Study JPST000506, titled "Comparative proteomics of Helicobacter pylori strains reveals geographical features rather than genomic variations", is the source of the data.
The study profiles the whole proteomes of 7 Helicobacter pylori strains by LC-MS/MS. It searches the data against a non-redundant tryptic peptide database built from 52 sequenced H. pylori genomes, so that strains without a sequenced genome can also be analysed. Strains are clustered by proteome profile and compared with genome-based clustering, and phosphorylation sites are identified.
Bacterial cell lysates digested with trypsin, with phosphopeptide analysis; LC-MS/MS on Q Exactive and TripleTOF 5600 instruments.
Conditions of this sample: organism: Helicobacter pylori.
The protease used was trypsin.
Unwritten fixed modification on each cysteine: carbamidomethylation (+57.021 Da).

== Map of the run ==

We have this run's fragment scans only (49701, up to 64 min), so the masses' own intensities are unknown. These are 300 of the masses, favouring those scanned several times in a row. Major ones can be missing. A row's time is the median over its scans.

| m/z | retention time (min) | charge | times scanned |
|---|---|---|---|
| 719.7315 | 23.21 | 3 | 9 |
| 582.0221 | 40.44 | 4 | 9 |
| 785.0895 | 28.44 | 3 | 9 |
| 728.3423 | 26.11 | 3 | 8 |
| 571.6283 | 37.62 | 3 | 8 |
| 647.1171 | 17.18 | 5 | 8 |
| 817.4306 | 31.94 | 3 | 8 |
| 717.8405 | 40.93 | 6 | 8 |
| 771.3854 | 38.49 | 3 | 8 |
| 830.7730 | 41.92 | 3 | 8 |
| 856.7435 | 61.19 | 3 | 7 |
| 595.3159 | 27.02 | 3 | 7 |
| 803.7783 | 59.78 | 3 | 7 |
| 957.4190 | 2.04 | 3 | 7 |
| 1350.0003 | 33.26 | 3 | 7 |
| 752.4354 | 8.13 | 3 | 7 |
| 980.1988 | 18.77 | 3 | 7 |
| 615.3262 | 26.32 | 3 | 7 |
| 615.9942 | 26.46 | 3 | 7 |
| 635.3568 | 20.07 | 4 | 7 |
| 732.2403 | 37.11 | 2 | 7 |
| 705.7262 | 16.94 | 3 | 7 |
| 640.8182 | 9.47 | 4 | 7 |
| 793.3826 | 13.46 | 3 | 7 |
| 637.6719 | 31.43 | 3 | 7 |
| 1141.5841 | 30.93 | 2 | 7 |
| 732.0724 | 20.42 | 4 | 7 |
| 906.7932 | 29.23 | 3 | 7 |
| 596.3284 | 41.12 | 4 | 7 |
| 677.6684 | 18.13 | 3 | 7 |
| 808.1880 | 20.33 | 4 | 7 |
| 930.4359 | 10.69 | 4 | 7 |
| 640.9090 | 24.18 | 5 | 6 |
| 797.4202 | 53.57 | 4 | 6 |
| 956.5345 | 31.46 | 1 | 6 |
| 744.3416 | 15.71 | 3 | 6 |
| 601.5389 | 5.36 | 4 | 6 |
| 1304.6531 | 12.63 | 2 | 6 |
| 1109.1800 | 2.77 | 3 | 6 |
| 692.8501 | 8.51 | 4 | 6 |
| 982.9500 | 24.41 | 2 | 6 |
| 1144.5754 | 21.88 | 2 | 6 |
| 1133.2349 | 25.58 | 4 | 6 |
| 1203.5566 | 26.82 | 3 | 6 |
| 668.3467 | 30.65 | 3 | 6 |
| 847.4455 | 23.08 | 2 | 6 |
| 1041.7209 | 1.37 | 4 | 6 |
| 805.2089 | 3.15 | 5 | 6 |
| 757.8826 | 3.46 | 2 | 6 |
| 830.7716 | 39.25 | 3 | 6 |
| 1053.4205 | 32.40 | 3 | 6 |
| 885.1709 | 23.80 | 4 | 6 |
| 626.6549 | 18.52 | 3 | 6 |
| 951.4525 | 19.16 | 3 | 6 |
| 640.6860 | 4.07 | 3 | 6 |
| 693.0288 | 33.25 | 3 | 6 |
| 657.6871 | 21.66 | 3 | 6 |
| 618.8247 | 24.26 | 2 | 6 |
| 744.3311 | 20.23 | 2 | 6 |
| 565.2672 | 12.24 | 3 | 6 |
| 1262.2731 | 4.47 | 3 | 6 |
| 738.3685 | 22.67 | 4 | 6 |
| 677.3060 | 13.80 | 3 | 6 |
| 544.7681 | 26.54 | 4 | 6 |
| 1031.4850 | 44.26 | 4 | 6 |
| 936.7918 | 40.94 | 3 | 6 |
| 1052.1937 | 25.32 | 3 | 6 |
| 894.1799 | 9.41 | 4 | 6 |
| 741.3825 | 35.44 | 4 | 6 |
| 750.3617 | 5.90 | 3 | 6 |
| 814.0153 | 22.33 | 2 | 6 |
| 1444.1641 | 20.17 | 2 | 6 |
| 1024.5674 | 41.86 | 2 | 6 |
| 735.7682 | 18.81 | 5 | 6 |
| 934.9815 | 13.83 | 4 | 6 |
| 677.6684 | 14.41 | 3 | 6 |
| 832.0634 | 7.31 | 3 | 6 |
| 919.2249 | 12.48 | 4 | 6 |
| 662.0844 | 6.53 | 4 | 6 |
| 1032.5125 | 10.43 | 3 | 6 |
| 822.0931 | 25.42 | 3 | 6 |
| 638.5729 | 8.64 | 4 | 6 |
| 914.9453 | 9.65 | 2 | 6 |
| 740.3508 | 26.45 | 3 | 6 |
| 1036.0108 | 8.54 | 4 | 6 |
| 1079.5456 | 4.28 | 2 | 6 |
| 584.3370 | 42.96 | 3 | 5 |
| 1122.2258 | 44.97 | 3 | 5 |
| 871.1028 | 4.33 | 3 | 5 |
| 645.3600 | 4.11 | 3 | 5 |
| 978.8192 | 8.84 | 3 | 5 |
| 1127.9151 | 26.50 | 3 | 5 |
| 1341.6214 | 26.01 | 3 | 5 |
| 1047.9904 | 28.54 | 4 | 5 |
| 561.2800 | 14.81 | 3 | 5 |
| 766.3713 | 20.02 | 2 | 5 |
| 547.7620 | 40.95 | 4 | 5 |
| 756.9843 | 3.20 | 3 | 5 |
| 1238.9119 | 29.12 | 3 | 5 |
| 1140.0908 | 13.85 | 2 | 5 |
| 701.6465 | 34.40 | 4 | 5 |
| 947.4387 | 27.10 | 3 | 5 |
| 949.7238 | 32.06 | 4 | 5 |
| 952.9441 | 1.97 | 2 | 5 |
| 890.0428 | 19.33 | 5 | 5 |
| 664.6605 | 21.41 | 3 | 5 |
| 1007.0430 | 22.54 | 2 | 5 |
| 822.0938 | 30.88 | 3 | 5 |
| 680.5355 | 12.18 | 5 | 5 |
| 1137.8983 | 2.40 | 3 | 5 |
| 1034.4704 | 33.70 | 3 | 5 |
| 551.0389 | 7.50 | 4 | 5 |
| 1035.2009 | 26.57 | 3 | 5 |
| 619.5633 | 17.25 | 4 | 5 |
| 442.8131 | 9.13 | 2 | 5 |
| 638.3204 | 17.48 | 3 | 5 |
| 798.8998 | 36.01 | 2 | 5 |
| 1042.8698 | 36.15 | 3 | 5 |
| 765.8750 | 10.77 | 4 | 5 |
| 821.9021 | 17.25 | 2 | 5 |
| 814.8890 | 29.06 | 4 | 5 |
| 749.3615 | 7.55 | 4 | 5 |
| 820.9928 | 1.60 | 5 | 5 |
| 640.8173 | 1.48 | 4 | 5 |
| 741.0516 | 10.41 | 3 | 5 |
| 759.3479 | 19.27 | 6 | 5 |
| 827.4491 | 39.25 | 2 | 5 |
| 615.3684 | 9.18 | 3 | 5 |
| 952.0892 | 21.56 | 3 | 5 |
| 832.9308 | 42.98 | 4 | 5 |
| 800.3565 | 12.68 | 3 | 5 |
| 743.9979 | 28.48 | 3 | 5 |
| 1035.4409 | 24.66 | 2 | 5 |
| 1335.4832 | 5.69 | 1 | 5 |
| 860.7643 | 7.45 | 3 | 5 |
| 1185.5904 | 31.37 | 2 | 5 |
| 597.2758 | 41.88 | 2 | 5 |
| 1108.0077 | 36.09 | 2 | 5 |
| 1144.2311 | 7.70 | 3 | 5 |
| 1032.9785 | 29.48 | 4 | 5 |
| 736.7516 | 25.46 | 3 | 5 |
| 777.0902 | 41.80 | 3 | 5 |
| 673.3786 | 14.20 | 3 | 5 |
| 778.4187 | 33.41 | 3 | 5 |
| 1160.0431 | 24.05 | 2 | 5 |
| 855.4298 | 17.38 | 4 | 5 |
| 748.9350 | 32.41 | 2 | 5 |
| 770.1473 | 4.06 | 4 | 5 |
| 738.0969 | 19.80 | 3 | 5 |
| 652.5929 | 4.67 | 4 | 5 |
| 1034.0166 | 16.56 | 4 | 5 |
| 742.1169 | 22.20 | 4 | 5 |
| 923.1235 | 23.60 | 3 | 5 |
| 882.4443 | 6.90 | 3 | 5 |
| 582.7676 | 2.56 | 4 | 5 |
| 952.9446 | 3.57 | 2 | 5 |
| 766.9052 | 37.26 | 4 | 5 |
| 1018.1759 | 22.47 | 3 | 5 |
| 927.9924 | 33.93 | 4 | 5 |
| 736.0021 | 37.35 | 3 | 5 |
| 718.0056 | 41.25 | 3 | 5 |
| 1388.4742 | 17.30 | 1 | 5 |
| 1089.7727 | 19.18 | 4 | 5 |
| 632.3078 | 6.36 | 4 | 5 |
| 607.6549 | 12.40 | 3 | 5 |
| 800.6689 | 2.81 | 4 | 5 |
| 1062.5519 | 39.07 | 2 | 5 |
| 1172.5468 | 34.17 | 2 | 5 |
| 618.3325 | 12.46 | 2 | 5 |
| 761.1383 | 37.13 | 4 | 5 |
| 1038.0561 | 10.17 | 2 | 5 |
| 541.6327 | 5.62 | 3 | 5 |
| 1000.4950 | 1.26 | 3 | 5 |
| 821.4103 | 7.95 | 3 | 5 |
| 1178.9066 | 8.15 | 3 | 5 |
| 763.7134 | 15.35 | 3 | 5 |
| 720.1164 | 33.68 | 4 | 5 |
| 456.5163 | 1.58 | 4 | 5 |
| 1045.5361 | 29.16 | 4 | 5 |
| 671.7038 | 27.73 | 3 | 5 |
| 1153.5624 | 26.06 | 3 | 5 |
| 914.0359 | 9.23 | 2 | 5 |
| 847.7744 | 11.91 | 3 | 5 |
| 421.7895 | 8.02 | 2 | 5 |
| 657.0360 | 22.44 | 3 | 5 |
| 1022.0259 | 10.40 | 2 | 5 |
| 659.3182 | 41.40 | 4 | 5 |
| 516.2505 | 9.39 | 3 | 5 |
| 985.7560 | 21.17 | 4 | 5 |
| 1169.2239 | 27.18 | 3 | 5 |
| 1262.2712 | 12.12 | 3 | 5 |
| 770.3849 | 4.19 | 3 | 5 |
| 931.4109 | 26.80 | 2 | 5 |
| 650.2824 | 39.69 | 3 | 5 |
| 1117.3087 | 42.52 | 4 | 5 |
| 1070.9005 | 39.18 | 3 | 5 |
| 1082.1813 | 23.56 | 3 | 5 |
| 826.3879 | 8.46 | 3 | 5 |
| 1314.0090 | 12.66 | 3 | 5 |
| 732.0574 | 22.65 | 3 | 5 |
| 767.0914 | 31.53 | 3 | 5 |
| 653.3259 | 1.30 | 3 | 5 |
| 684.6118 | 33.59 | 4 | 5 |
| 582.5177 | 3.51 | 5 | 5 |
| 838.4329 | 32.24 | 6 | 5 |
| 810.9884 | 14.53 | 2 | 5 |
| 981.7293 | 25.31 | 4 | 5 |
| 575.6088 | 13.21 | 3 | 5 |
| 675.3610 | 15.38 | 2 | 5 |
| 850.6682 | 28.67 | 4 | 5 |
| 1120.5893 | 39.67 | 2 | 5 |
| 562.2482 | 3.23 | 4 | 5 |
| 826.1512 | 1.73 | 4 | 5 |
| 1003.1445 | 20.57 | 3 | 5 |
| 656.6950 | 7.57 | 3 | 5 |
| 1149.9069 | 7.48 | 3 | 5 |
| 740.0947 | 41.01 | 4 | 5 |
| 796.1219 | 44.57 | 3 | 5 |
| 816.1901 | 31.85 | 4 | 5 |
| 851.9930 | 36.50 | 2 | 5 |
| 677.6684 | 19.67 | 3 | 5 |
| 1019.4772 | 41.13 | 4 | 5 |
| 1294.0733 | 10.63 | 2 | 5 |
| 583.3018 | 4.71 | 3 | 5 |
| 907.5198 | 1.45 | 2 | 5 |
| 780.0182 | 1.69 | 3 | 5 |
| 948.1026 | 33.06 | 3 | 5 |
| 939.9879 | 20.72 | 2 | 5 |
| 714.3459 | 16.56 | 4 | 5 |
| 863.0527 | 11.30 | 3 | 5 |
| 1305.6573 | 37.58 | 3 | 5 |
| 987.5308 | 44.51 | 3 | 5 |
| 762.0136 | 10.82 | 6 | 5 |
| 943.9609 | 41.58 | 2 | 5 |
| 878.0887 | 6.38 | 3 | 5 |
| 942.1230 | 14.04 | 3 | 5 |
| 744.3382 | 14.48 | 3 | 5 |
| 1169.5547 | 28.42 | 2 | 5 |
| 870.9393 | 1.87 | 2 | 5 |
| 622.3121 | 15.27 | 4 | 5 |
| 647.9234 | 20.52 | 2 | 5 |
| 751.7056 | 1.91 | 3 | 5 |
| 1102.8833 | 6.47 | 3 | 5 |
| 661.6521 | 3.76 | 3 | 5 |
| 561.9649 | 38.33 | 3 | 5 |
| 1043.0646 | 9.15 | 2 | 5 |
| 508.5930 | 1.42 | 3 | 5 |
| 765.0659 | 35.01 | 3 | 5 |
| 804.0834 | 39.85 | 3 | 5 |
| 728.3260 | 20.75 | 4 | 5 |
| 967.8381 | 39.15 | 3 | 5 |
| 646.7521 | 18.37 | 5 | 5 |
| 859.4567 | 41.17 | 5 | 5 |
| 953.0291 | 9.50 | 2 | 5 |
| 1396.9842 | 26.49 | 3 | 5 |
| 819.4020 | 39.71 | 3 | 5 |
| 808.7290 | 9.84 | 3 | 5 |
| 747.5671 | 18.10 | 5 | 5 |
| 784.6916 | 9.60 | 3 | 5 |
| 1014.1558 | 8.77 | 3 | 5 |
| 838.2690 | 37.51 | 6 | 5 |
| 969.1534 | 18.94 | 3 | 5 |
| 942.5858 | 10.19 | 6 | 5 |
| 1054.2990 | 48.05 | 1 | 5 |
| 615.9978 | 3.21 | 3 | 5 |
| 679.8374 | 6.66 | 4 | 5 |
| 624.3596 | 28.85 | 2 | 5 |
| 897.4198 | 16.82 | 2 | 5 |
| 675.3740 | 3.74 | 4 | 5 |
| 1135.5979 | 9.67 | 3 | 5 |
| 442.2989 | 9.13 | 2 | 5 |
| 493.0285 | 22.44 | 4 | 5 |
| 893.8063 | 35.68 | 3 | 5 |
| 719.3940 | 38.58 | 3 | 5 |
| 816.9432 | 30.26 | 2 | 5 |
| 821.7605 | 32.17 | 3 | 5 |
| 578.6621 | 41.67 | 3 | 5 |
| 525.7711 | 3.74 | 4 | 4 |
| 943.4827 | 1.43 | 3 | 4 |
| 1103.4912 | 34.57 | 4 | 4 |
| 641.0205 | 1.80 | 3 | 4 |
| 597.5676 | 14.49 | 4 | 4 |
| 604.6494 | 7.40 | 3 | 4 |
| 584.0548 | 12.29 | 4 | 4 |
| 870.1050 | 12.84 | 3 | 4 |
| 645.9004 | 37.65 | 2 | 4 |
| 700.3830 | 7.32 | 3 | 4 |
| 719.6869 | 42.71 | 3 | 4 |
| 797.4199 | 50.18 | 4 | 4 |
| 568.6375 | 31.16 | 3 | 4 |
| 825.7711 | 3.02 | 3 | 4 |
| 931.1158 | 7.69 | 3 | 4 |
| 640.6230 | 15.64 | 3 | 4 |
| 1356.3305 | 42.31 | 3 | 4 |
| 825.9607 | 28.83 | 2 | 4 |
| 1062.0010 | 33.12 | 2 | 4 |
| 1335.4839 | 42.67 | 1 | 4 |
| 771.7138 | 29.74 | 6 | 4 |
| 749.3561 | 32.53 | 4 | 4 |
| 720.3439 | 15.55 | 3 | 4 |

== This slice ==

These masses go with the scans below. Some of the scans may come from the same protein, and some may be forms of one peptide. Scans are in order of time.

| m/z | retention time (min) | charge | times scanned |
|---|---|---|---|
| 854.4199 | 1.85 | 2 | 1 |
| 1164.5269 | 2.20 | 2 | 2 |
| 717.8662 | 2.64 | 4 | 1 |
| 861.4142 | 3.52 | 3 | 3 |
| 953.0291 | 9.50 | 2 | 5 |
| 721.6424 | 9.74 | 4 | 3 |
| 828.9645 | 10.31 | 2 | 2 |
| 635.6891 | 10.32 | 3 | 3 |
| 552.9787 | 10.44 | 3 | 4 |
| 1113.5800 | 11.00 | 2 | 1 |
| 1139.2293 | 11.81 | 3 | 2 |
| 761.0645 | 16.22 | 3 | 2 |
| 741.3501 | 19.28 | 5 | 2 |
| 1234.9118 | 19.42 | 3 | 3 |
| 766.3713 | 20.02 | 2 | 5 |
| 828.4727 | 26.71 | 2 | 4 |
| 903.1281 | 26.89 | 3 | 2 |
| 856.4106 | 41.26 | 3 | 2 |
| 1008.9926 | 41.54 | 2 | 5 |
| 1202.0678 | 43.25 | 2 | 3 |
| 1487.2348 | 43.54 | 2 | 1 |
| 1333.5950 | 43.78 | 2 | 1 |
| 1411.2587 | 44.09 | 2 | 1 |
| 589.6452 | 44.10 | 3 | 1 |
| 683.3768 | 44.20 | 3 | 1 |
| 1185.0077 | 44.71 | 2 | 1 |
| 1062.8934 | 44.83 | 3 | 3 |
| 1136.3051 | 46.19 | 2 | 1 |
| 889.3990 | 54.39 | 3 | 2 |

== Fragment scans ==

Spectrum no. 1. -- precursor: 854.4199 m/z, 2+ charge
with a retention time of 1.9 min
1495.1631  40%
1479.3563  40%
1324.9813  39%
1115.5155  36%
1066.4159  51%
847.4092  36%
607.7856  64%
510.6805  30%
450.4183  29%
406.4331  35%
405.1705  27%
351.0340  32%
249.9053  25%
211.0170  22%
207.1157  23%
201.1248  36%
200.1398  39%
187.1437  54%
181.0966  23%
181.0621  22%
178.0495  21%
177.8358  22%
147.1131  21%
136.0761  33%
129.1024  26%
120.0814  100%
Sequence: not identified

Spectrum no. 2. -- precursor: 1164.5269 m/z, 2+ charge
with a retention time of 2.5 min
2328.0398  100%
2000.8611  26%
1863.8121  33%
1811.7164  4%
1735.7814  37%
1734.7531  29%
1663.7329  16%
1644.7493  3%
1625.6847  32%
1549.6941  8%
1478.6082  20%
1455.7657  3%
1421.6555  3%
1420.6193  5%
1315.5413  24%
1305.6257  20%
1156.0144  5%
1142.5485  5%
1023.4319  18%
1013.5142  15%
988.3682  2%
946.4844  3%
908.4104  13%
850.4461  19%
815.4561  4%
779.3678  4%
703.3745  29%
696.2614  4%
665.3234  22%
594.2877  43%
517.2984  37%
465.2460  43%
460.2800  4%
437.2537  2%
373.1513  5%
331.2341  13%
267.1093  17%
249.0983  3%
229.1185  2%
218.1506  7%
Sequence: DLVYEANEDYEHFWGELAK, highly likely
Source protein: a variant or close relative of Acetyl-coenzyme A synthetase (acsA, O25686)
Fragment matches:
| m/z | ion |
|---|---|
| 218.1506 | y2 |
| 331.2341 | y3 |
| 460.2800 | y4 |
| 517.2984 | y5 |
| 703.3745 | y6 |
| 850.4461 | y7 |
| 2000.8611 | y16 |
| 229.1185 | b2 |
| 1478.6082 | b12 |
| 1625.6847 | b13 |
| 1156.0144 | parent-NH3++ |
| 2328.0398 | parent |
| 373.1513 | int WGE |

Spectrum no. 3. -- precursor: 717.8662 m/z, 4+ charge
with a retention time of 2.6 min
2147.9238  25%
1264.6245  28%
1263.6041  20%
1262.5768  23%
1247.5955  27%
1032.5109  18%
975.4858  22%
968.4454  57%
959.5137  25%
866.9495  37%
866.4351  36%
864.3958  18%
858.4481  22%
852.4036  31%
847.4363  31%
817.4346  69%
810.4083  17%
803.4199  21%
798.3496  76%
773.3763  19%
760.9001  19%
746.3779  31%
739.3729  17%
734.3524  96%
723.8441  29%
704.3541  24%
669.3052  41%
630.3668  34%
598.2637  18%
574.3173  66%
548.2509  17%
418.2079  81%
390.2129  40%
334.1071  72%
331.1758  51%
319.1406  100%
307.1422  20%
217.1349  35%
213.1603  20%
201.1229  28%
Sequence: unidentified

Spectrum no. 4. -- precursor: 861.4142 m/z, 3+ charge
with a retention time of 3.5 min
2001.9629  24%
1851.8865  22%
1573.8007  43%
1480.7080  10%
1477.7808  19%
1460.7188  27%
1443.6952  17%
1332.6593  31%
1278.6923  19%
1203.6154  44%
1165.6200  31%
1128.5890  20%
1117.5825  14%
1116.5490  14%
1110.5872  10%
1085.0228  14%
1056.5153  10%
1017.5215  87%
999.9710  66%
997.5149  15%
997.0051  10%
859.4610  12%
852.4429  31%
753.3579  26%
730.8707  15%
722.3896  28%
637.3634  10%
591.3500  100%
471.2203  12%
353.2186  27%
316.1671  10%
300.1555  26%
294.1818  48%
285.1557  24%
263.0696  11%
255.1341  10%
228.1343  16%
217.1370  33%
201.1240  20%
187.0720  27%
Sequence: DALNGIM[+15.9949]DYLQESVGTHMPSIFK, almost certain
Source protein: Methyl-accepting chemotaxis protein TlpA (tlpA, A0AAE7PHF0)
Fragment matches:
| m/z | ion |
|---|---|
| 294.1818 | y2 |
| 591.3500 | y5 |
| 722.3896 | y6 |
| 859.4610 | y7 |
| 1017.5215 | y9 |
| 1203.6154 | y11 |
| 1332.6593 | y12 |
| 1460.7188 | y13 |
| 730.8707 | y13++ |
| 1573.8007 | y14 |
| 1851.8865 | y16 |
| 999.9710 | y17++ |
| 1056.5153 | y18++ |
| 1085.0228 | y19++ |
| 187.0720 | b2 |
| 300.1555 | b3 |
| 471.2203 | b5 |
| 1443.6952 | y13-NH3 |
| 201.1240 | int SI |
| 228.1343 | int LN |
| 263.0696 | int M[+15.9949]D |
| 285.1557 | int LNG |

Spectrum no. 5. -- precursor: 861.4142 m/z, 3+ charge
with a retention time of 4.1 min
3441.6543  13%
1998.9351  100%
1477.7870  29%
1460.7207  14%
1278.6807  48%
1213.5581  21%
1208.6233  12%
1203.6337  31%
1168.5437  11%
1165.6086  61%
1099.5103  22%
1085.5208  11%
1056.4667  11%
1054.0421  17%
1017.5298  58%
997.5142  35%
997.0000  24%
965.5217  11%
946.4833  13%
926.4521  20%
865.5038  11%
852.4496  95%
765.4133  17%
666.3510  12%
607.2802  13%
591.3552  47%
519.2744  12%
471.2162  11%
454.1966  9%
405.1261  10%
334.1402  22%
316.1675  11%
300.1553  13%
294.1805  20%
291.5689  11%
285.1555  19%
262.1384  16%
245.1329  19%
The same precursor as scan 4. The peaks in common include that scan's b3, b5, y2, y5, y9, y11 and y13.
Sequence: DALNGIM[+15.9949]DYLQESVGTHMPSIFK, highly likely
Source protein: Methyl-accepting chemotaxis protein TlpA (tlpA, A0AAE7PHF0)
Fragment matches:
| m/z | ion |
|---|---|
| 294.1805 | y2 |
| 591.3552 | y5 |
| 1017.5298 | y9 |
| 1203.6337 | y11 |
| 1460.7207 | y13 |
| 926.4521 | y16++ |
| 1998.9351 | y17 |
| 300.1553 | b3 |
| 471.2162 | b5 |
| 454.1966 | b5-NH3 |
| 285.1555 | int LNG |

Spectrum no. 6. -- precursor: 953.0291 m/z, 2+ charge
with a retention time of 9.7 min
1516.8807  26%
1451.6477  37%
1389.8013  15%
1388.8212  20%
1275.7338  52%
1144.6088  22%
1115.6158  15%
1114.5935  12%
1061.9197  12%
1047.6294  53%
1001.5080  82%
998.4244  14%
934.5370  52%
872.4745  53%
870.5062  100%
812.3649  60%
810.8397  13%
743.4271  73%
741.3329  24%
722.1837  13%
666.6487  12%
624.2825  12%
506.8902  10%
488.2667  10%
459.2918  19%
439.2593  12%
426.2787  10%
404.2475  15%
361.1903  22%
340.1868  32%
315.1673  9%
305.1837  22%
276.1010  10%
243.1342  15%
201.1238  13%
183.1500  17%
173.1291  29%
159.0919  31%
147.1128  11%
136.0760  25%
Sequence: MSGIQLEVLYQALLQAK, almost certain
Source protein: Polyribonucleotide nucleotidyltransferase (pnp, A0A4Y4XKE2)
Fragment matches:
| m/z | ion |
|---|---|
| 147.1128 | y1 |
| 459.2918 | y4 |
| 934.5370 | y8 |
| 1047.6294 | y9 |
| 1275.7338 | y11 |
| 1388.8212 | y12 |
| 1516.8807 | y13 |
| 276.1010 | b3 |
| 201.1238 | y2-NH3 |
| 136.0760 | Y immonium |

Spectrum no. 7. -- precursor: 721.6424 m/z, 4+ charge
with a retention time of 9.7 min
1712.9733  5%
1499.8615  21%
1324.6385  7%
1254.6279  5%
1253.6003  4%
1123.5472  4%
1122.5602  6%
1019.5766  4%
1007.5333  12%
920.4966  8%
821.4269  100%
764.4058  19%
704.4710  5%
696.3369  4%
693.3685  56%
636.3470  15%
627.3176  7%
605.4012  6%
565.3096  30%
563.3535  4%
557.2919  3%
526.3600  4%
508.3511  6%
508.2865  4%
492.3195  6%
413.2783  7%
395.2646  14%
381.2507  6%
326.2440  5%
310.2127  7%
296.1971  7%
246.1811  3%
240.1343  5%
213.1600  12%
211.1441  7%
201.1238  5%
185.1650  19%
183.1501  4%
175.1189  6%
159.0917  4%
Sequence: LVLSLPLVAM[+15.9949]DSVGAGAGSFVRIDPHSR at M+3, about even
Source protein: Hydantoinase/oxoprolinase family protein (RGC53_06750, A0AAW8XF78), if the peptide is right
Fragment matches:
| m/z | ion |
|---|---|
| 175.1189 | y1 |
| 213.1600 | b2 |
| 326.2440 | b3 |
| 413.2783 | b4 |
| 526.3600 | b5 |
| 627.3176 | y11-NH3++ |
| 395.2646 | b4-H2O |
| 508.3511 | b5-H2O |
| 605.4012 | b6-H2O |
| 185.1650 | a2 |

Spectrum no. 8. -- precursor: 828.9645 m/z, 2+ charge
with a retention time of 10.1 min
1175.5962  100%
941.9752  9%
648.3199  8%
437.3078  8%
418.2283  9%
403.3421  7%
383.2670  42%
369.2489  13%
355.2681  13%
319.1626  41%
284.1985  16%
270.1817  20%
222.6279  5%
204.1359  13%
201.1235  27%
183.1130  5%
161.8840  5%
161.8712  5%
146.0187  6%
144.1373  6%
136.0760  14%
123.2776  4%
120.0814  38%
Sequence: VGILVWDLITEVN[+0.9840]GK, almost certain
Source protein: a variant or close relative of Do family serine endopeptidase (F7218_01640, A0A7K1NYY1)
Fragment matches:
| m/z | ion |
|---|---|
| 204.1359 | y2 |
| 319.1626 | y3 |
| 418.2283 | y4 |
| 648.3199 | y6 |
| 1175.5962 | y10 |
| 270.1817 | b3 |
| 383.2670 | b4 |
| 355.2681 | a4 |
| 284.1985 | int GIL |

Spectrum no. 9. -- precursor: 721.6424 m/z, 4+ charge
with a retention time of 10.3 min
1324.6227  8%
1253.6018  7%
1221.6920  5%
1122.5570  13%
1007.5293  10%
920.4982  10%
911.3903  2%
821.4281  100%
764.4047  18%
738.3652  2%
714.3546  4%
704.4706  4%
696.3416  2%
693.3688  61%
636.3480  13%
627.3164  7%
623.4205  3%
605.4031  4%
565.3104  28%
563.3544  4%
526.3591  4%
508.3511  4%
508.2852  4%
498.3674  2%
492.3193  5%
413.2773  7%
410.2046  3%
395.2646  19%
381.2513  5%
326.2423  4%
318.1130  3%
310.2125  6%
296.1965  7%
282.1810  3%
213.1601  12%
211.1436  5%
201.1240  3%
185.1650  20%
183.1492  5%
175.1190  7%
Sequence: LVLSLPLVAM[+15.9949]DSVGAGAGSFVRIDPHSR at M+3, about even
Source protein: Hydantoinase/oxoprolinase family protein (RGC53_06750, A0AAW8XF78), if the peptide is right
Fragment matches:
| m/z | ion |
|---|---|
| 175.1190 | y1 |
| 213.1601 | b2 |
| 326.2423 | b3 |
| 413.2773 | b4 |
| 526.3591 | b5 |
| 623.4205 | b6 |
| 627.3164 | y11-NH3++ |
| 395.2646 | b4-H2O |
| 508.3511 | b5-H2O |
| 605.4031 | b6-H2O |
| 185.1650 | a2 |
| 498.3674 | a5 |
| 310.2125 | int PLV |
| 381.2513 | int PLVA |

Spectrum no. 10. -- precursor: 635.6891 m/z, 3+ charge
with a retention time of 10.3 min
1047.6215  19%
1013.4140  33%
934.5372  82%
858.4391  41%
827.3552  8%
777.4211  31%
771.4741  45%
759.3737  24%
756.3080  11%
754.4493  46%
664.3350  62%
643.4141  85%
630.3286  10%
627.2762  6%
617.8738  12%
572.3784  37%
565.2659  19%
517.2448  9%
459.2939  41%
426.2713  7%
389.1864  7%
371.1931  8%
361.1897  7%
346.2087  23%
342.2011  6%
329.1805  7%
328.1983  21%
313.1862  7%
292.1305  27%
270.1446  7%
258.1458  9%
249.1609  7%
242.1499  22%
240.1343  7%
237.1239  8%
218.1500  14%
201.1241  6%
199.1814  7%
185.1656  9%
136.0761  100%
The same neutral mass as scan 6, at another charge. Shared peaks include that scan's y4, y8 and y9.
Sequence: MSGIQLEVLYQALLQAK, almost certain
Source protein: Polyribonucleotide nucleotidyltransferase (pnp, A0A4Y4XKE2)
Fragment matches:
| m/z | ion |
|---|---|
| 218.1500 | y2 |
| 346.2087 | y3 |
| 459.2939 | y4 |
| 572.3784 | y5 |
| 643.4141 | y6 |
| 771.4741 | y7 |
| 934.5372 | y8 |
| 1047.6215 | y9 |
| 389.1864 | b4 |
| 517.2448 | b5 |
| 630.3286 | b6 |
| 759.3737 | b7 |
| 858.4391 | b8 |
| 201.1241 | y2-NH3 |
| 328.1983 | y3-H2O |
| 329.1805 | y3-NH3 |
| 754.4493 | y7-NH3 |
| 361.1897 | a4 |
| 240.1343 | int SGI-H2O |
| 242.1499 | int IQ |
| 258.1458 | int SGI |
| 292.1305 | int YQ |
| 313.1862 | int QAL |
| 342.2011 | int LEV |
| 371.1931 | int QLE |
| 426.2713 | int QALL |
| 136.0761 | Y immonium |

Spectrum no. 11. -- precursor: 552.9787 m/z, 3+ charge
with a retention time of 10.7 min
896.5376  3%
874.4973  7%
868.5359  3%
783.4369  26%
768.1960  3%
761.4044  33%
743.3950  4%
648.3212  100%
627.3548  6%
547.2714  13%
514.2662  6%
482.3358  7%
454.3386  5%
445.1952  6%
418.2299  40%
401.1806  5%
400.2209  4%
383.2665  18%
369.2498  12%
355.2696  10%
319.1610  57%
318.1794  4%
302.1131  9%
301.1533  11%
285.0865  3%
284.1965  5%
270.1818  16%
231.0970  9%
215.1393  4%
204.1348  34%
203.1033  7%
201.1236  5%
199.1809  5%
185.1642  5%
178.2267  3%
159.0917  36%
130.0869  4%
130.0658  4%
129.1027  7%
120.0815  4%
Same neutral mass as scan 8, in a different charge state. The peaks in common include that scan's b3, b4, y2, y3, y4 and y6.
Sequence: VGILVWDLITEVN[+0.9840]GK, almost certain
Source protein: a variant or close relative of Do family serine endopeptidase (F7218_01640, A0A7K1NYY1)
Fragment matches:
| m/z | ion |
|---|---|
| 204.1348 | y2 |
| 319.1610 | y3 |
| 418.2299 | y4 |
| 547.2714 | y5 |
| 648.3212 | y6 |
| 761.4044 | y7 |
| 874.4973 | y8 |
| 270.1818 | b3 |
| 383.2665 | b4 |
| 482.3358 | b5 |
| 783.4369 | b7 |
| 896.5376 | b8 |
| 130.0869 | y1-NH3 |
| 301.1533 | y3-H2O |
| 400.2209 | y4-H2O |
| 743.3950 | y7-H2O |
| 129.1027 | a2 |
| 355.2696 | a4 |
| 454.3386 | a5 |
| 868.5359 | a8 |
| 203.1033 | int TE-CO |
| 215.1393 | int IT |
| 231.0970 | int TE |
| 284.1965 | int GIL |
| 302.1131 | int WD |
| 401.1806 | int VWD |
| 445.1952 | int TEVN[+0.9840] |
| 514.2662 | int LVWD |
| 159.0917 | W immonium |

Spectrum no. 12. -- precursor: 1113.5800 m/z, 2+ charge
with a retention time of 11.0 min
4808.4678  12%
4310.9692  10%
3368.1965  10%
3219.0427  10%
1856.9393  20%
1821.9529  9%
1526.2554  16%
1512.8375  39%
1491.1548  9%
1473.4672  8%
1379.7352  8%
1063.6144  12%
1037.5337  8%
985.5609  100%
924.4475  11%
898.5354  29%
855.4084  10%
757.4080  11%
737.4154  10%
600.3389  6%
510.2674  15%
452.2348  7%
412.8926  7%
Sequence: HKTNQEIPQIITSFQANEK, about even
Source protein: a variant or close relative of Endonuclease MutS2 (mutS2, O25338), if the peptide is right
Fragment matches:
| m/z | ion |
|---|---|
| 924.4475 | y8 |
| 1037.5337 | y9 |
| 510.2674 | y9-H2O++ |

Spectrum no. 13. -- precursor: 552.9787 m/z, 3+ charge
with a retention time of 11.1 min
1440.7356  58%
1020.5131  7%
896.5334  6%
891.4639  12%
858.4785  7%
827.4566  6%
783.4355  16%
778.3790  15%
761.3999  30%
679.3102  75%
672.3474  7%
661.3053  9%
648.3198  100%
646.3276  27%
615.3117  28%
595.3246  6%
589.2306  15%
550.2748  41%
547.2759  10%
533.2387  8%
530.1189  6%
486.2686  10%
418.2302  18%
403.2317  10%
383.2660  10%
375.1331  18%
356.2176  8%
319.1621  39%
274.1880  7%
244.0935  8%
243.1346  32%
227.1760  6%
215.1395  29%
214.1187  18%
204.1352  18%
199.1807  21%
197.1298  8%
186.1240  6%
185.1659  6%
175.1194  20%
The same precursor as scan 11 and at about the same time. Shared peaks include scan 11's b7, b8, y2, y3, y4, y5, y6 and y7.
Sequence: VGILVWDLITEVN[+0.9840]GK, almost certain
Source protein: a variant or close relative of Do family serine endopeptidase (F7218_01640, A0A7K1NYY1)
Fragment matches:
| m/z | ion |
|---|---|
| 204.1352 | y2 |
| 319.1621 | y3 |
| 418.2302 | y4 |
| 547.2759 | y5 |
| 648.3198 | y6 |
| 761.3999 | y7 |
| 383.2660 | b4 |
| 783.4355 | b7 |
| 896.5334 | b8 |
| 186.1240 | y2-H2O |

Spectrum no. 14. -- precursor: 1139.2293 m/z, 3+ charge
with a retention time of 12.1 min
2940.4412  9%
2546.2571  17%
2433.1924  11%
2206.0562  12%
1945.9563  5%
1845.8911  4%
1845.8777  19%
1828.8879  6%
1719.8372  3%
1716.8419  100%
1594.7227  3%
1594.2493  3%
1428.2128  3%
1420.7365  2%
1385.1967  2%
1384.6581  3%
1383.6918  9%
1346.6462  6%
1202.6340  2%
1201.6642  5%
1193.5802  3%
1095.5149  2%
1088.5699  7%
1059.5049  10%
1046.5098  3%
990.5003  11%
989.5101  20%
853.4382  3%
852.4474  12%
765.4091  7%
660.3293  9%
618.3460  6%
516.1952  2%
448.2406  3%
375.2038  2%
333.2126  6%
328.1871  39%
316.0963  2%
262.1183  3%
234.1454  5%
Sequence: none found

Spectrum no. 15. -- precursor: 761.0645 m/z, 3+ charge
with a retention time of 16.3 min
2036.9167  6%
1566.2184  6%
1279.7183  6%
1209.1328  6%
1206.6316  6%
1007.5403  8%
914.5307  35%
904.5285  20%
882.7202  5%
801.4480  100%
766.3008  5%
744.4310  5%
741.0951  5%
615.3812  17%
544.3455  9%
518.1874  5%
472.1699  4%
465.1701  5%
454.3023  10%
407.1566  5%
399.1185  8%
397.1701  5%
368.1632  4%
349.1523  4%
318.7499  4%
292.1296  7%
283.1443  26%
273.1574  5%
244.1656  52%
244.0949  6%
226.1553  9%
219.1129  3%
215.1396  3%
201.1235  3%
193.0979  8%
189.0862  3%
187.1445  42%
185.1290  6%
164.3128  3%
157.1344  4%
Sequence: not identified

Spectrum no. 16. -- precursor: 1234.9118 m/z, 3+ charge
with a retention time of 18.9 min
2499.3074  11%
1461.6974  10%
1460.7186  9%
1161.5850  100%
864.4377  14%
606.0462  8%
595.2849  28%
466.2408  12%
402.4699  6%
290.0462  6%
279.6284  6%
Sequence: IGVHDNEVFQTLYYEAMMTGQNPENLIEQYR, about even
Source protein: Trigger factor (tig, P56420), if the peptide is right
Fragment matches:
| m/z | ion |
|---|---|
| 466.2408 | y3 |
| 595.2849 | y4 |
| 1161.5850 | y9 |
| 1460.7186 | y12 |

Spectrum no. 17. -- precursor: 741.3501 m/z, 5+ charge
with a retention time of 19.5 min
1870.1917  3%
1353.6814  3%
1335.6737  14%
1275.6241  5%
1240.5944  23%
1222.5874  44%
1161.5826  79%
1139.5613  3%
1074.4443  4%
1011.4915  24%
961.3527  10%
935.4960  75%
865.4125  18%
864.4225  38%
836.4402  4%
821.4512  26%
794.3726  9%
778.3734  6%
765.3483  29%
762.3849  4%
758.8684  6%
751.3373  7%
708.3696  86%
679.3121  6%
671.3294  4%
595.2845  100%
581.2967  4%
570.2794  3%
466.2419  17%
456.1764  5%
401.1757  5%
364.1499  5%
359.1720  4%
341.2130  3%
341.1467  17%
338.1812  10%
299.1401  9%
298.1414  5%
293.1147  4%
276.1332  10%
Sequence: IGVHDNEVFQTLYYEAMMTGQNPENLIEQYR, almost certain
Source protein: Trigger factor (tig, P56420)
Fragment matches:
| m/z | ion |
|---|---|
| 338.1812 | y2 |
| 466.2419 | y3 |
| 595.2845 | y4 |
| 298.1414 | y4++ |
| 708.3696 | y5 |
| 821.4512 | y6 |
| 935.4960 | y7 |
| 1161.5826 | y9 |
| 581.2967 | y9++ |
| 1275.6241 | y10 |
| 765.3483 | b7 |
| 864.4225 | b8 |
| 1011.4915 | b9 |
| 1139.5613 | b10 |
| 570.2794 | b10++ |
| 1240.5944 | b11 |
| 1353.6814 | b12 |
| 758.8684 | b13++ |
| 1222.5874 | b11-H2O |
| 1335.6737 | b12-H2O |
| 276.1332 | int FQ |
| 293.1147 | int YE |
| 341.1467 | int NPE |
| 364.1499 | int YEA |
| 401.1757 | int TGQN |
| 456.1764 | int YYE |

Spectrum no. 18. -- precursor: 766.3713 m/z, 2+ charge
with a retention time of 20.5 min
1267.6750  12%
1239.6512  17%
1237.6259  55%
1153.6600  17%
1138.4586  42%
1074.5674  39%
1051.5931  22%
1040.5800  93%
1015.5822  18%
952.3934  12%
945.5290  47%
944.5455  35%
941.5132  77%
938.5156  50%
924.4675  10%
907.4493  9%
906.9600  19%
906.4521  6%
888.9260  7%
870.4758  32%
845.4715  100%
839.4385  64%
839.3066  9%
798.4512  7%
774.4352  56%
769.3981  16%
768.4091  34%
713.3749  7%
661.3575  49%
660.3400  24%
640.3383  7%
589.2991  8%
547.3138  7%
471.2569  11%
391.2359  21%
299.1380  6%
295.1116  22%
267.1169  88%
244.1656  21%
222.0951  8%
Sequence: MYYEFFFIFPK, almost certain
Source protein: Ribosomal protein L11 methyltransferase (prmA, A0A7K1NYS3)
Fragment matches:
| m/z | ion |
|---|---|
| 244.1656 | y2 |
| 391.2359 | y3 |
| 798.4512 | y6 |
| 945.5290 | y7 |
| 1074.5674 | y8 |
| 1237.6259 | y9 |
| 295.1116 | b2 |
| 267.1169 | a2 |
Probable second peptide in the scan: APYTNLPIAVLVNGGSASASEIVAGALQDHK/4 at m/z 766.66, with y5 640.3383, b6 660.3400, y8 839.4385, b8 870.4758, b9 941.5132, b10 1040.5800, y10 1051.5931, b11 1153.6600

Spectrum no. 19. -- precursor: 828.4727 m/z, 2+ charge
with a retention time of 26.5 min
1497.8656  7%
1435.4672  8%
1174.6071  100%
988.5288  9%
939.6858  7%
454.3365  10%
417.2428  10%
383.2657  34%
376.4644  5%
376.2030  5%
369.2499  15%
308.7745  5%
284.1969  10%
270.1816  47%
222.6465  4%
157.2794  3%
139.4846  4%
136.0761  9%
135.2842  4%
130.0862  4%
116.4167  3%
Against scan 11, the neutral mass is about 0.98 Da lighter. The peaks in common include that scan's b3 and b4. Shifted by that mass: that scan's y4 to 417.2428.
Sequence: VGILVWDLITEVNGK, highly likely
Source protein: a variant or close relative of Do family serine endopeptidase (F7218_01640, A0A7K1NYY1)
Fragment matches:
| m/z | ion |
|---|---|
| 417.2428 | y4 |
| 988.5288 | y9 |
| 1174.6071 | y10 |
| 270.1816 | b3 |
| 383.2657 | b4 |
| 130.0862 | y1-NH3 |
| 284.1969 | int GIL |

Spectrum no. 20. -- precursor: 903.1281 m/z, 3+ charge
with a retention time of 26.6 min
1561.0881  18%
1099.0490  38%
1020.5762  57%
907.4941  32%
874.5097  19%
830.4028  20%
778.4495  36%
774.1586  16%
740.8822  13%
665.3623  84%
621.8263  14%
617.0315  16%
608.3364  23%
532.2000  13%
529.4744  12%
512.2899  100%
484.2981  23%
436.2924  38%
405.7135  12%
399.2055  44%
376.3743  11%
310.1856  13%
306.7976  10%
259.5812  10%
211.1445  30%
Sequence: GMPLIPGVSSSSEVM[+15.9949]QALELGYNALK, highly likely
Source protein: 2-dehydro-3-deoxy-phosphogluconate aldolase (HK440_06120, A0AAE7AS54)
Fragment matches:
| m/z | ion |
|---|---|
| 608.3364 | y5 |
| 665.3623 | y6 |
| 778.4495 | y7 |
| 907.4941 | y8 |
| 1020.5762 | y9 |
| 399.2055 | b4 |
| 512.2899 | b5 |
| 484.2981 | a5 |
| 211.1445 | int PL |

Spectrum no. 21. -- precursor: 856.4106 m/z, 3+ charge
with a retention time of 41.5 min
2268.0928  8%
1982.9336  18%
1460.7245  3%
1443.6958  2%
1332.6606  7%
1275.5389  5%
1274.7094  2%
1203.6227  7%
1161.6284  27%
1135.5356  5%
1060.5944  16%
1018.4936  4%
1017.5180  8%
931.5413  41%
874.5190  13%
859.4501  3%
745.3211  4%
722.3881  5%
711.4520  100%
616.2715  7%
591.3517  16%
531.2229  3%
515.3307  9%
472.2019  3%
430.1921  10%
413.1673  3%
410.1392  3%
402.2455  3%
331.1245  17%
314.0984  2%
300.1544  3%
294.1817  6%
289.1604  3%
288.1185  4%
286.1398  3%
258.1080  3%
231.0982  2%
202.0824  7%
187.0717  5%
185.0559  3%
Relative to scan 4, the neutral mass is about 15.01 Da lighter. Recurring here: that scan's y2, y5, y6, y7, y9, y11, y12 and y13.
Sequence: DALN[+0.9840]GIMDYLQESVGTHMPSIFK, highly likely
Source protein: Methyl-accepting chemotaxis protein TlpA (tlpA, A0AAE7PHF0)
Fragment matches:
| m/z | ion |
|---|---|
| 294.1817 | y2 |
| 591.3517 | y5 |
| 722.3881 | y6 |
| 859.4501 | y7 |
| 1017.5180 | y9 |
| 1203.6227 | y11 |
| 1332.6606 | y12 |
| 1460.7245 | y13 |
| 1982.9336 | y17 |
| 2268.0928 | y20 |
| 187.0717 | b2 |
| 300.1544 | b3 |
| 472.2019 | b5 |
| 1443.6958 | y13-NH3 |
| 286.1398 | int LN[+0.9840]G |
| 410.1392 | int MDY |

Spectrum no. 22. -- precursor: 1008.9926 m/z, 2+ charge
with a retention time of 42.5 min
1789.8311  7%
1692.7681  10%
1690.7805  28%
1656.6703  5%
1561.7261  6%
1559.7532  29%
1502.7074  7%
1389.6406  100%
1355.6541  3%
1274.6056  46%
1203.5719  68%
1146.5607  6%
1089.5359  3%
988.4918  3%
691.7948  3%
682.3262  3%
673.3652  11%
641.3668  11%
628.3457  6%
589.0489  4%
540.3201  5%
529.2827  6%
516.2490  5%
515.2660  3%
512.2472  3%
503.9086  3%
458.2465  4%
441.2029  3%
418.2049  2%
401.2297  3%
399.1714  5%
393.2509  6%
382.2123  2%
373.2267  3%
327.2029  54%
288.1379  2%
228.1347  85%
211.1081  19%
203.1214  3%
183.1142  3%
Sequence: VQVMGIDAGGTMTDTFFVK, almost certain
Source protein: Hydantoinase/oxoprolinase family protein (RGC53_06750, A0AAW8XF78)
Fragment matches:
| m/z | ion |
|---|---|
| 393.2509 | y3 |
| 540.3201 | y4 |
| 641.3668 | y5 |
| 988.4918 | y8 |
| 1089.5359 | y9 |
| 1146.5607 | y10 |
| 1203.5719 | y11 |
| 1274.6056 | y12 |
| 1389.6406 | y13 |
| 1502.7074 | y14 |
| 1559.7532 | y15 |
| 1690.7805 | y16 |
| 1789.8311 | y17 |
| 228.1347 | b2 |
| 327.2029 | b3 |
| 458.2465 | b4 |
| 515.2660 | b5 |
| 628.3457 | b6 |
| 211.1081 | b2-NH3 |
| 288.1379 | int VMG |

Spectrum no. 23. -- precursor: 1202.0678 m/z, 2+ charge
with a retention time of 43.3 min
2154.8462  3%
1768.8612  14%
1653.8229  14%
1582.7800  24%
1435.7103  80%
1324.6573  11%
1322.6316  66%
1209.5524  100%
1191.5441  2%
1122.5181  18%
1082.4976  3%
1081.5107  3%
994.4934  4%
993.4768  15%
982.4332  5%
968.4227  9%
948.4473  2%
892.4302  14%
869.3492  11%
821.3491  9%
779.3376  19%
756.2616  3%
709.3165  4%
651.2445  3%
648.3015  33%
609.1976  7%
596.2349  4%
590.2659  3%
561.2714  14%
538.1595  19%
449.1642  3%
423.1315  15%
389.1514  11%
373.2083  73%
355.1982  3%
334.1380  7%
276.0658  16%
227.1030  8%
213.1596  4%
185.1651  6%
Sequence: VLCDFDAFLLSETLMSGMPEK, more likely than not
Fragment matches:
| m/z | ion |
|---|---|
| 373.2083 | y3 |
| 561.2714 | y5 |
| 648.3015 | y6 |
| 779.3376 | y7 |
| 892.4302 | y8 |
| 993.4768 | y9 |
| 1122.5181 | y10 |
| 1209.5524 | y11 |
| 1322.6316 | y12 |
| 1435.7103 | y13 |
| 1582.7800 | y14 |
| 1653.8229 | y15 |
| 1768.8612 | y16 |
| 213.1596 | b2 |
| 821.3491 | b7 |
| 968.4227 | b8 |
| 1081.5107 | b9 |
| 355.1982 | y3-H2O |
| 1191.5441 | y11-H2O |
| 185.1651 | a2 |
| 227.1030 | int PE |
| 276.0658 | int CD |
| 334.1380 | int FDA |
| 389.1514 | int LCD |
| 423.1315 | int CDF |
| 449.1642 | int DFDA |
| 538.1595 | int CDFD |

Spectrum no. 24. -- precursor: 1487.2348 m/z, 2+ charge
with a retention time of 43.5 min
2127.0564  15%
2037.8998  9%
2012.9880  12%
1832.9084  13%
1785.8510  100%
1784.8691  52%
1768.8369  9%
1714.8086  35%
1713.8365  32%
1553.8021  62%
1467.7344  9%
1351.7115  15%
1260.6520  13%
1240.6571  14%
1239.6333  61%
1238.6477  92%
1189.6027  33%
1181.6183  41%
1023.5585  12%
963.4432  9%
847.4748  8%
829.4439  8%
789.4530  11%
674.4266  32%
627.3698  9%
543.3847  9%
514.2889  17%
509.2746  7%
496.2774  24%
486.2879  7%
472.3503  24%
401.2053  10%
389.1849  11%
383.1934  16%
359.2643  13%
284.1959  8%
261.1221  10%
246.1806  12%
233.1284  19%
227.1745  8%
Sequence: LLGETLGYDNIACSDIGGTSFDMALIVK, almost certain
Source protein: Hydantoinase/oxoprolinase family protein (RGC53_06750, A0AAW8XF78)
Fragment matches:
| m/z | ion |
|---|---|
| 246.1806 | y2 |
| 359.2643 | y3 |
| 472.3503 | y4 |
| 543.3847 | y5 |
| 674.4266 | y6 |
| 789.4530 | y7 |
| 1023.5585 | y9 |
| 1181.6183 | y11 |
| 1238.6477 | y12 |
| 1351.7115 | y13 |
| 1553.8021 | y15 |
| 1713.8365 | y16 |
| 1784.8691 | y17 |
| 227.1745 | b2 |
| 284.1959 | b3 |
| 514.2889 | b5 |
| 627.3698 | b6 |
| 1189.6027 | b11 |
| 1260.6520 | b12 |
| 496.2774 | b5-H2O |
| 829.4439 | b8-H2O |
| 486.2879 | a5 |
| 401.2053 | int LGET |

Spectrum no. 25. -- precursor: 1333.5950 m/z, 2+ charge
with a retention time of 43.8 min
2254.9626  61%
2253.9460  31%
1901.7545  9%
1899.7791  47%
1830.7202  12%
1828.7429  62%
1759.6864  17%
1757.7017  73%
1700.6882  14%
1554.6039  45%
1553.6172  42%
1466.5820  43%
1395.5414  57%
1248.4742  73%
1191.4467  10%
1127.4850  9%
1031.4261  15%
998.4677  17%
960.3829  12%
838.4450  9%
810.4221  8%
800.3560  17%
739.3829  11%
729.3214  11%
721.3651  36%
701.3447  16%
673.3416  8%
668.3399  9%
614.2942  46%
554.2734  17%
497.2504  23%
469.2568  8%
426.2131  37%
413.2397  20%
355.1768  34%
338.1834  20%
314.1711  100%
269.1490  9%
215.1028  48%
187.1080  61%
Sequence: DVVVPAWAAGFSAFGCACADFEYR, almost certain
Source protein: Hydantoinase/oxoprolinase family protein (RGC53_06750, A0AAW8XF78)
Fragment matches:
| m/z | ion |
|---|---|
| 338.1834 | y2 |
| 614.2942 | y4 |
| 729.3214 | y5 |
| 800.3560 | y6 |
| 960.3829 | y7 |
| 1031.4261 | y8 |
| 1191.4467 | y9 |
| 1248.4742 | y10 |
| 1395.5414 | y11 |
| 1466.5820 | y12 |
| 1553.6172 | y13 |
| 1700.6882 | y14 |
| 1757.7017 | y15 |
| 1828.7429 | y16 |
| 1899.7791 | y17 |
| 2253.9460 | y20 |
| 1127.4850 | y20++ |
| 215.1028 | b2 |
| 314.1711 | b3 |
| 413.2397 | b4 |
| 838.4450 | b8 |
| 187.1080 | a2 |
| 355.1768 | int PAW |
| 426.2131 | int PAWA |
| 497.2504 | int PAWAA |
| 554.2734 | int PAWAAG |
| 2254.9626 | y20 isotope |

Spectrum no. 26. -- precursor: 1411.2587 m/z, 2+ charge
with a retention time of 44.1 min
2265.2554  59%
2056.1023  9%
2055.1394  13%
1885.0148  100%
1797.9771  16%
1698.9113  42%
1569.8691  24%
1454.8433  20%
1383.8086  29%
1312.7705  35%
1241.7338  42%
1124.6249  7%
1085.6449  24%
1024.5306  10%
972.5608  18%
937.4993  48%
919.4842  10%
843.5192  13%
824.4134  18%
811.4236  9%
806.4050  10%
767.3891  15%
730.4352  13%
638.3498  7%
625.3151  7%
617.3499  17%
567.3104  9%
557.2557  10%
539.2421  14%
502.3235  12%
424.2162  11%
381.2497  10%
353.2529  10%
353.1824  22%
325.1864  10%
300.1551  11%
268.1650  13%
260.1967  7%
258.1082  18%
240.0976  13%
Sequence: EQIADPLGISVEDAAAGVIELLDLELK, almost certain
Source protein: Hydantoinase/oxoprolinase family protein (RGC53_06750, A0AAW8XF78)
Fragment matches:
| m/z | ion |
|---|---|
| 260.1967 | y2 |
| 502.3235 | y4 |
| 617.3499 | y5 |
| 730.4352 | y6 |
| 843.5192 | y7 |
| 972.5608 | y8 |
| 1085.6449 | y9 |
| 1241.7338 | y11 |
| 1312.7705 | y12 |
| 1383.8086 | y13 |
| 1454.8433 | y14 |
| 1569.8691 | y15 |
| 1698.9113 | y16 |
| 1797.9771 | y17 |
| 1885.0148 | y18 |
| 2265.2554 | y22 |
| 258.1082 | b2 |
| 557.2557 | b5 |
| 767.3891 | b7 |
| 824.4134 | b8 |
| 937.4993 | b9 |
| 1024.5306 | b10 |
| 1124.6249 | y22-NH3++ |
| 240.0976 | b2-H2O |
| 353.1824 | b3-H2O |
| 424.2162 | b4-H2O |
| 539.2421 | b5-H2O |
| 806.4050 | b8-H2O |
| 919.4842 | b9-H2O |
| 268.1650 | int PLG |
| 300.1551 | int IAD |
| 381.2497 | int PLGI |

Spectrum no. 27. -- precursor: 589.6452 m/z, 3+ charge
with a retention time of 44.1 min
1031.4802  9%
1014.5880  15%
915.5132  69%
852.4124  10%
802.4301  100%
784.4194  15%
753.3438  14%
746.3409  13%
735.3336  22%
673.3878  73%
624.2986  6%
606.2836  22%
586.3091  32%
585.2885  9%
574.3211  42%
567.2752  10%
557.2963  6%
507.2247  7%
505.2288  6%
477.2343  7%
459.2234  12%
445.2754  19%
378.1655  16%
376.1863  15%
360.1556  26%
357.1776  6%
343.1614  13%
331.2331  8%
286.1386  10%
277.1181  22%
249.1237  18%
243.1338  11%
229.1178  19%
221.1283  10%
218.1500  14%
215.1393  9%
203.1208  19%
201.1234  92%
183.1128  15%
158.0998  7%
Sequence: DLFETFVIEVENLAK, almost certain
Source protein: 4-hydroxy-3-methylbut-2-en-1-yl diphosphate synthase (flavodoxin) (ispG, O25342)
Fragment matches:
| m/z | ion |
|---|---|
| 218.1500 | y2 |
| 331.2331 | y3 |
| 445.2754 | y4 |
| 574.3211 | y5 |
| 673.3878 | y6 |
| 802.4301 | y7 |
| 915.5132 | y8 |
| 1014.5880 | y9 |
| 229.1178 | b2 |
| 376.1863 | b3 |
| 505.2288 | b4 |
| 753.3438 | b6 |
| 852.4124 | b7 |
| 557.2963 | y5-NH3 |
| 784.4194 | y7-H2O |
| 735.3336 | b6-H2O |
| 201.1234 | a2 |
| 477.2343 | a4 |
| 215.1393 | int IE-CO |
| 221.1283 | int TF-CO |
| 243.1338 | int IE |
| 249.1237 | int TF |
| 277.1181 | int FE |
| 343.1614 | int VEN |
| 357.1776 | int ENL |
| 360.1556 | int FET-H2O |
| 378.1655 | int FET |

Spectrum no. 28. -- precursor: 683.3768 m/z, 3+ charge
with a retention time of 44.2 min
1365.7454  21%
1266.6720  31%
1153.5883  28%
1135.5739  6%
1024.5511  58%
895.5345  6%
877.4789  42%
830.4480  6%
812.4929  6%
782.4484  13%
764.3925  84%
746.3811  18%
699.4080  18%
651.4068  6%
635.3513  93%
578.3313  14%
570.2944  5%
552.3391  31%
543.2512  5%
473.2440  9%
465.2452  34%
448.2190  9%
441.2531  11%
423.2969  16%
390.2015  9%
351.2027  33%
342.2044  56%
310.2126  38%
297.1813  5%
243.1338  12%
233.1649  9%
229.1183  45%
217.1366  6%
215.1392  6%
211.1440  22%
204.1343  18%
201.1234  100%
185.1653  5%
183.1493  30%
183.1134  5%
Sequence: DLIMPIVLEFLEGLNFGK, almost certain
Source protein: Glycine--tRNA ligase beta subunit (glyS, A0ABD7CDC8)
Fragment matches:
| m/z | ion |
|---|---|
| 204.1343 | y2 |
| 351.2027 | y3 |
| 465.2452 | y4 |
| 578.3313 | y5 |
| 635.3513 | y6 |
| 764.3925 | y7 |
| 877.4789 | y8 |
| 1024.5511 | y9 |
| 1153.5883 | y10 |
| 1266.6720 | y11 |
| 1365.7454 | y12 |
| 229.1183 | b2 |
| 342.2044 | b3 |
| 473.2440 | b4 |
| 570.2944 | b5 |
| 782.4484 | b7 |
| 895.5345 | b8 |
| 448.2190 | y4-NH3 |
| 746.3811 | y7-H2O |
| 1135.5739 | y10-H2O |
| 201.1234 | a2 |
| 183.1493 | int PI-CO |
| 211.1440 | int PI |
| 215.1392 | int LE-CO |
| 243.1338 | int LE |
| 310.2126 | int PIV |
| 390.2015 | int LEF |
| 423.2969 | int PIVL |
| 441.2531 | int MPIV |
| 552.3391 | int PIVLE |
| 699.4080 | int PIVLEF |

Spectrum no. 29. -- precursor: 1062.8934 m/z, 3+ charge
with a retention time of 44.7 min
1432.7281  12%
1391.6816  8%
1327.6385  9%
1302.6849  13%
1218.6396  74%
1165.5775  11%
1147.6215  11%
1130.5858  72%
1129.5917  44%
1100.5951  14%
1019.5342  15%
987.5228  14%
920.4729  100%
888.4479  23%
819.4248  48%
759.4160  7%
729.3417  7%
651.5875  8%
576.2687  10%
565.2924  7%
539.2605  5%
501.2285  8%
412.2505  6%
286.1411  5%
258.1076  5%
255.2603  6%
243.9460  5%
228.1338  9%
Sequence: ALFEDIQAVIAEQLNVDVAQVTPEAEFVK, highly likely
Source protein: Acyl carrier protein (acpP, A0A2T6ST15)
Fragment matches:
| m/z | ion |
|---|---|
| 819.4248 | y7 |
| 920.4729 | y8 |
| 1019.5342 | y9 |
| 1147.6215 | y10 |
| 1218.6396 | y11 |
| 1432.7281 | y13 |
| 576.2687 | b5 |
| 888.4479 | b8 |
| 987.5228 | b9 |
| 1100.5951 | b10 |
| 1129.5917 | y10-H2O |
| 1130.5858 | y10-NH3 |
| 565.2924 | y10-H2O++ |
| 228.1338 | int LN |
| 258.1076 | int EQ |
| 286.1411 | int DVA |

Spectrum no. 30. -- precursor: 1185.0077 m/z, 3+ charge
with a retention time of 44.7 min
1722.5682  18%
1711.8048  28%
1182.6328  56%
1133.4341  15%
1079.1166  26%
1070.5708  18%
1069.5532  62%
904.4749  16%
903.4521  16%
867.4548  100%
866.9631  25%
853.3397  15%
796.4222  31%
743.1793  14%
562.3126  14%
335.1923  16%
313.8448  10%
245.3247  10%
Sequence: KVESM[+15.9949]NVVPFIDIMLVLLVIVLTTASFVQTSK at M+2, highly likely
Source protein: Biopolymer transporter ExbD (F7218_03230, A0A0K9MPI7)
Fragment matches:
| m/z | ion |
|---|---|
| 335.1923 | y3 |
| 562.3126 | y5 |
| 796.4222 | y7 |
| 867.4548 | y8 |
| 1069.5532 | y10 |
| 1182.6328 | y11 |
| 903.4521 | b8 |
| 866.9631 | b15++ |
| 1079.1166 | b19++ |

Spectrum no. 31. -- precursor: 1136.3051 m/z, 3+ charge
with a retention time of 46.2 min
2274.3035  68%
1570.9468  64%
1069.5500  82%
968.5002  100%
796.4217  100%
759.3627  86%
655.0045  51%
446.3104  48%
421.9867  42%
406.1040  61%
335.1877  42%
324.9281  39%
Sequence: VESMNVVPFIDIMLVLLVIVLTTASFVQTSK, about even
Source protein: Biopolymer transporter ExbD (F7218_03230, A0A0K9MPI7), if the peptide is right
Fragment matches:
| m/z | ion |
|---|---|
| 335.1877 | y3 |
| 796.4217 | y7 |
| 968.5002 | y9 |
| 1069.5500 | y10 |
| 759.3627 | b7 |
| 2274.3035 | y21-NH3 |

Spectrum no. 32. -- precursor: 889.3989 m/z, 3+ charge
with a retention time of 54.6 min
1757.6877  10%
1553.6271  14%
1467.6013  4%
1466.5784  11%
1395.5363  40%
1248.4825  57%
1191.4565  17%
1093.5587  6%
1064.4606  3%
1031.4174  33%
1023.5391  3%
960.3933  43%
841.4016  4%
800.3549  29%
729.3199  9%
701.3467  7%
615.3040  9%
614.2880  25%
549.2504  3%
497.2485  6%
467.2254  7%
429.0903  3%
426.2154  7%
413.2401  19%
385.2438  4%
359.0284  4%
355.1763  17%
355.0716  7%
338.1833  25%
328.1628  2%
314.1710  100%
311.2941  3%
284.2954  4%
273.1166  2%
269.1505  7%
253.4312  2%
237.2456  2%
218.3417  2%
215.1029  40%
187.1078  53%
Same neutral mass as scan 25, at another charge, but 11 min later. The peaks in common include that scan's y7, y8, y9, y10, y11, y12, y13 and y15.
Sequence: DVVVPAWAAGFSAFGCACADFEYR, almost certain
Source protein: Hydantoinase/oxoprolinase family protein (RGC53_06750, A0AAW8XF78)
Fragment matches:
| m/z | ion |
|---|---|
| 338.1833 | y2 |
| 467.2254 | y3 |
| 614.2880 | y4 |
| 729.3199 | y5 |
| 800.3549 | y6 |
| 960.3933 | y7 |
| 1031.4174 | y8 |
| 1191.4565 | y9 |
| 1248.4825 | y10 |
| 1395.5363 | y11 |
| 1466.5784 | y12 |
| 1553.6271 | y13 |
| 1757.6877 | y15 |
| 215.1029 | b2 |
| 314.1710 | b3 |
| 413.2401 | b4 |
| 187.1078 | a2 |
| 385.2438 | a4 |
| 355.1763 | int PAW |
| 426.2154 | int PAWA |
| 497.2485 | int PAWAA |

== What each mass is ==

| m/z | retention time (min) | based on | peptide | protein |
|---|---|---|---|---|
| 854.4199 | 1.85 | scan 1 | unassigned | - |
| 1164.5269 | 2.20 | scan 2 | DLVYEANEDYEHFWGELAK | a variant or close relative of acsA |
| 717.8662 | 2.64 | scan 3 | unassigned | - |
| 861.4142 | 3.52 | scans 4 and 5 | DALNGIM[+15.9949]DYLQESVGTHMPSIFK | tlpA |
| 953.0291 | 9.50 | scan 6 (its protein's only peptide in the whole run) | MSGIQLEVLYQALLQAK | pnp (rests on one peptide) |
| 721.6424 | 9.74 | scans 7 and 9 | LVLSLPLVAM[+15.9949]DSVGAGAGSFVRIDPHSR at M+3 (uncertain) | Hydantoinase/oxoprolinase family protein (A0AAW8XF78), if the peptide is right |
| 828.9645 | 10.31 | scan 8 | VGILVWDLITEVN[+0.9840]GK | a variant or close relative of Do family serine endopeptidase (A0A7K1NYY1) |
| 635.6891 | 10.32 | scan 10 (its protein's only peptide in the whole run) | MSGIQLEVLYQALLQAK | pnp (rests on one peptide) |
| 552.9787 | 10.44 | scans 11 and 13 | VGILVWDLITEVN[+0.9840]GK | a variant or close relative of Do family serine endopeptidase (A0A7K1NYY1) |
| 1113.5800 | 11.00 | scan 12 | HKTNQEIPQIITSFQANEK (uncertain) | a variant or close relative of mutS2, if the peptide is right |
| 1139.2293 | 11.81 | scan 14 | unassigned | - |
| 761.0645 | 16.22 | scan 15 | unassigned | - |
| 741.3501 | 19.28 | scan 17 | IGVHDNEVFQTLYYEAMMTGQNPENLIEQYR | tig |
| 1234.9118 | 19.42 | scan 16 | IGVHDNEVFQTLYYEAMMTGQNPENLIEQYR (uncertain) | tig, if the peptide is right |
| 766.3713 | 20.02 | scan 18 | MYYEFFFIFPK | prmA |
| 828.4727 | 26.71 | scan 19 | VGILVWDLITEVNGK | a variant or close relative of Do family serine endopeptidase (A0A7K1NYY1) |
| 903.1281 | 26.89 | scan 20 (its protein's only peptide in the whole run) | GMPLIPGVSSSSEVM[+15.9949]QALELGYNALK | 2-dehydro-3-deoxy-phosphogluconate aldolase (A0AAE7AS54) (rests on one peptide) |
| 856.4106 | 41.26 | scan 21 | DALN[+0.9840]GIMDYLQESVGTHMPSIFK | tlpA |
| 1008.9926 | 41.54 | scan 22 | VQVMGIDAGGTMTDTFFVK | Hydantoinase/oxoprolinase family protein (A0AAW8XF78) |
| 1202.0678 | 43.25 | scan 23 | VLCDFDAFLLSETLMSGMPEK (uncertain) | - |
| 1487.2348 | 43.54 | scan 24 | LLGETLGYDNIACSDIGGTSFDMALIVK | Hydantoinase/oxoprolinase family protein (A0AAW8XF78) |
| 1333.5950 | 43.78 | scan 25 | DVVVPAWAAGFSAFGCACADFEYR | Hydantoinase/oxoprolinase family protein (A0AAW8XF78) |
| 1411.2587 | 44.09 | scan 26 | EQIADPLGISVEDAAAGVIELLDLELK | Hydantoinase/oxoprolinase family protein (A0AAW8XF78) |
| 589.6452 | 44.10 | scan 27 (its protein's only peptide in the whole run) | DLFETFVIEVENLAK | ispG (rests on one peptide) |
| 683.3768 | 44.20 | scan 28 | DLIMPIVLEFLEGLNFGK | glyS |
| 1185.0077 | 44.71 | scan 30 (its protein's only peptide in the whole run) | KVESM[+15.9949]NVVPFIDIMLVLLVIVLTTASFVQTSK at M+2 | Biopolymer transporter ExbD (A0A0K9MPI7) (rests on one peptide) |
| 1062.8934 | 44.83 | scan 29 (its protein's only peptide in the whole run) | ALFEDIQAVIAEQLNVDVAQVTPEAEFVK | acpP (rests on one peptide) |
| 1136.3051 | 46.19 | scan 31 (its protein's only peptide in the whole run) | VESMNVVPFIDIMLVLLVIVLTTASFVQTSK (uncertain) | Biopolymer transporter ExbD (A0A0K9MPI7), if the peptide is right (rests on one peptide) |
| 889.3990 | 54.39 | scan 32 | DVVVPAWAAGFSAFGCACADFEYR | Hydantoinase/oxoprolinase family protein (A0AAW8XF78) |

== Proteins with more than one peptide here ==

- Scans 22, 24, 25, 26 and 32: 4 peptides of Hydantoinase/oxoprolinase family protein (RGC53_06750, A0AAW8XF78). These scans cover residues 6-24, 290-317, 418-444 and 485-508 of its 713 residues. Scans 7 and 9 may belong here too.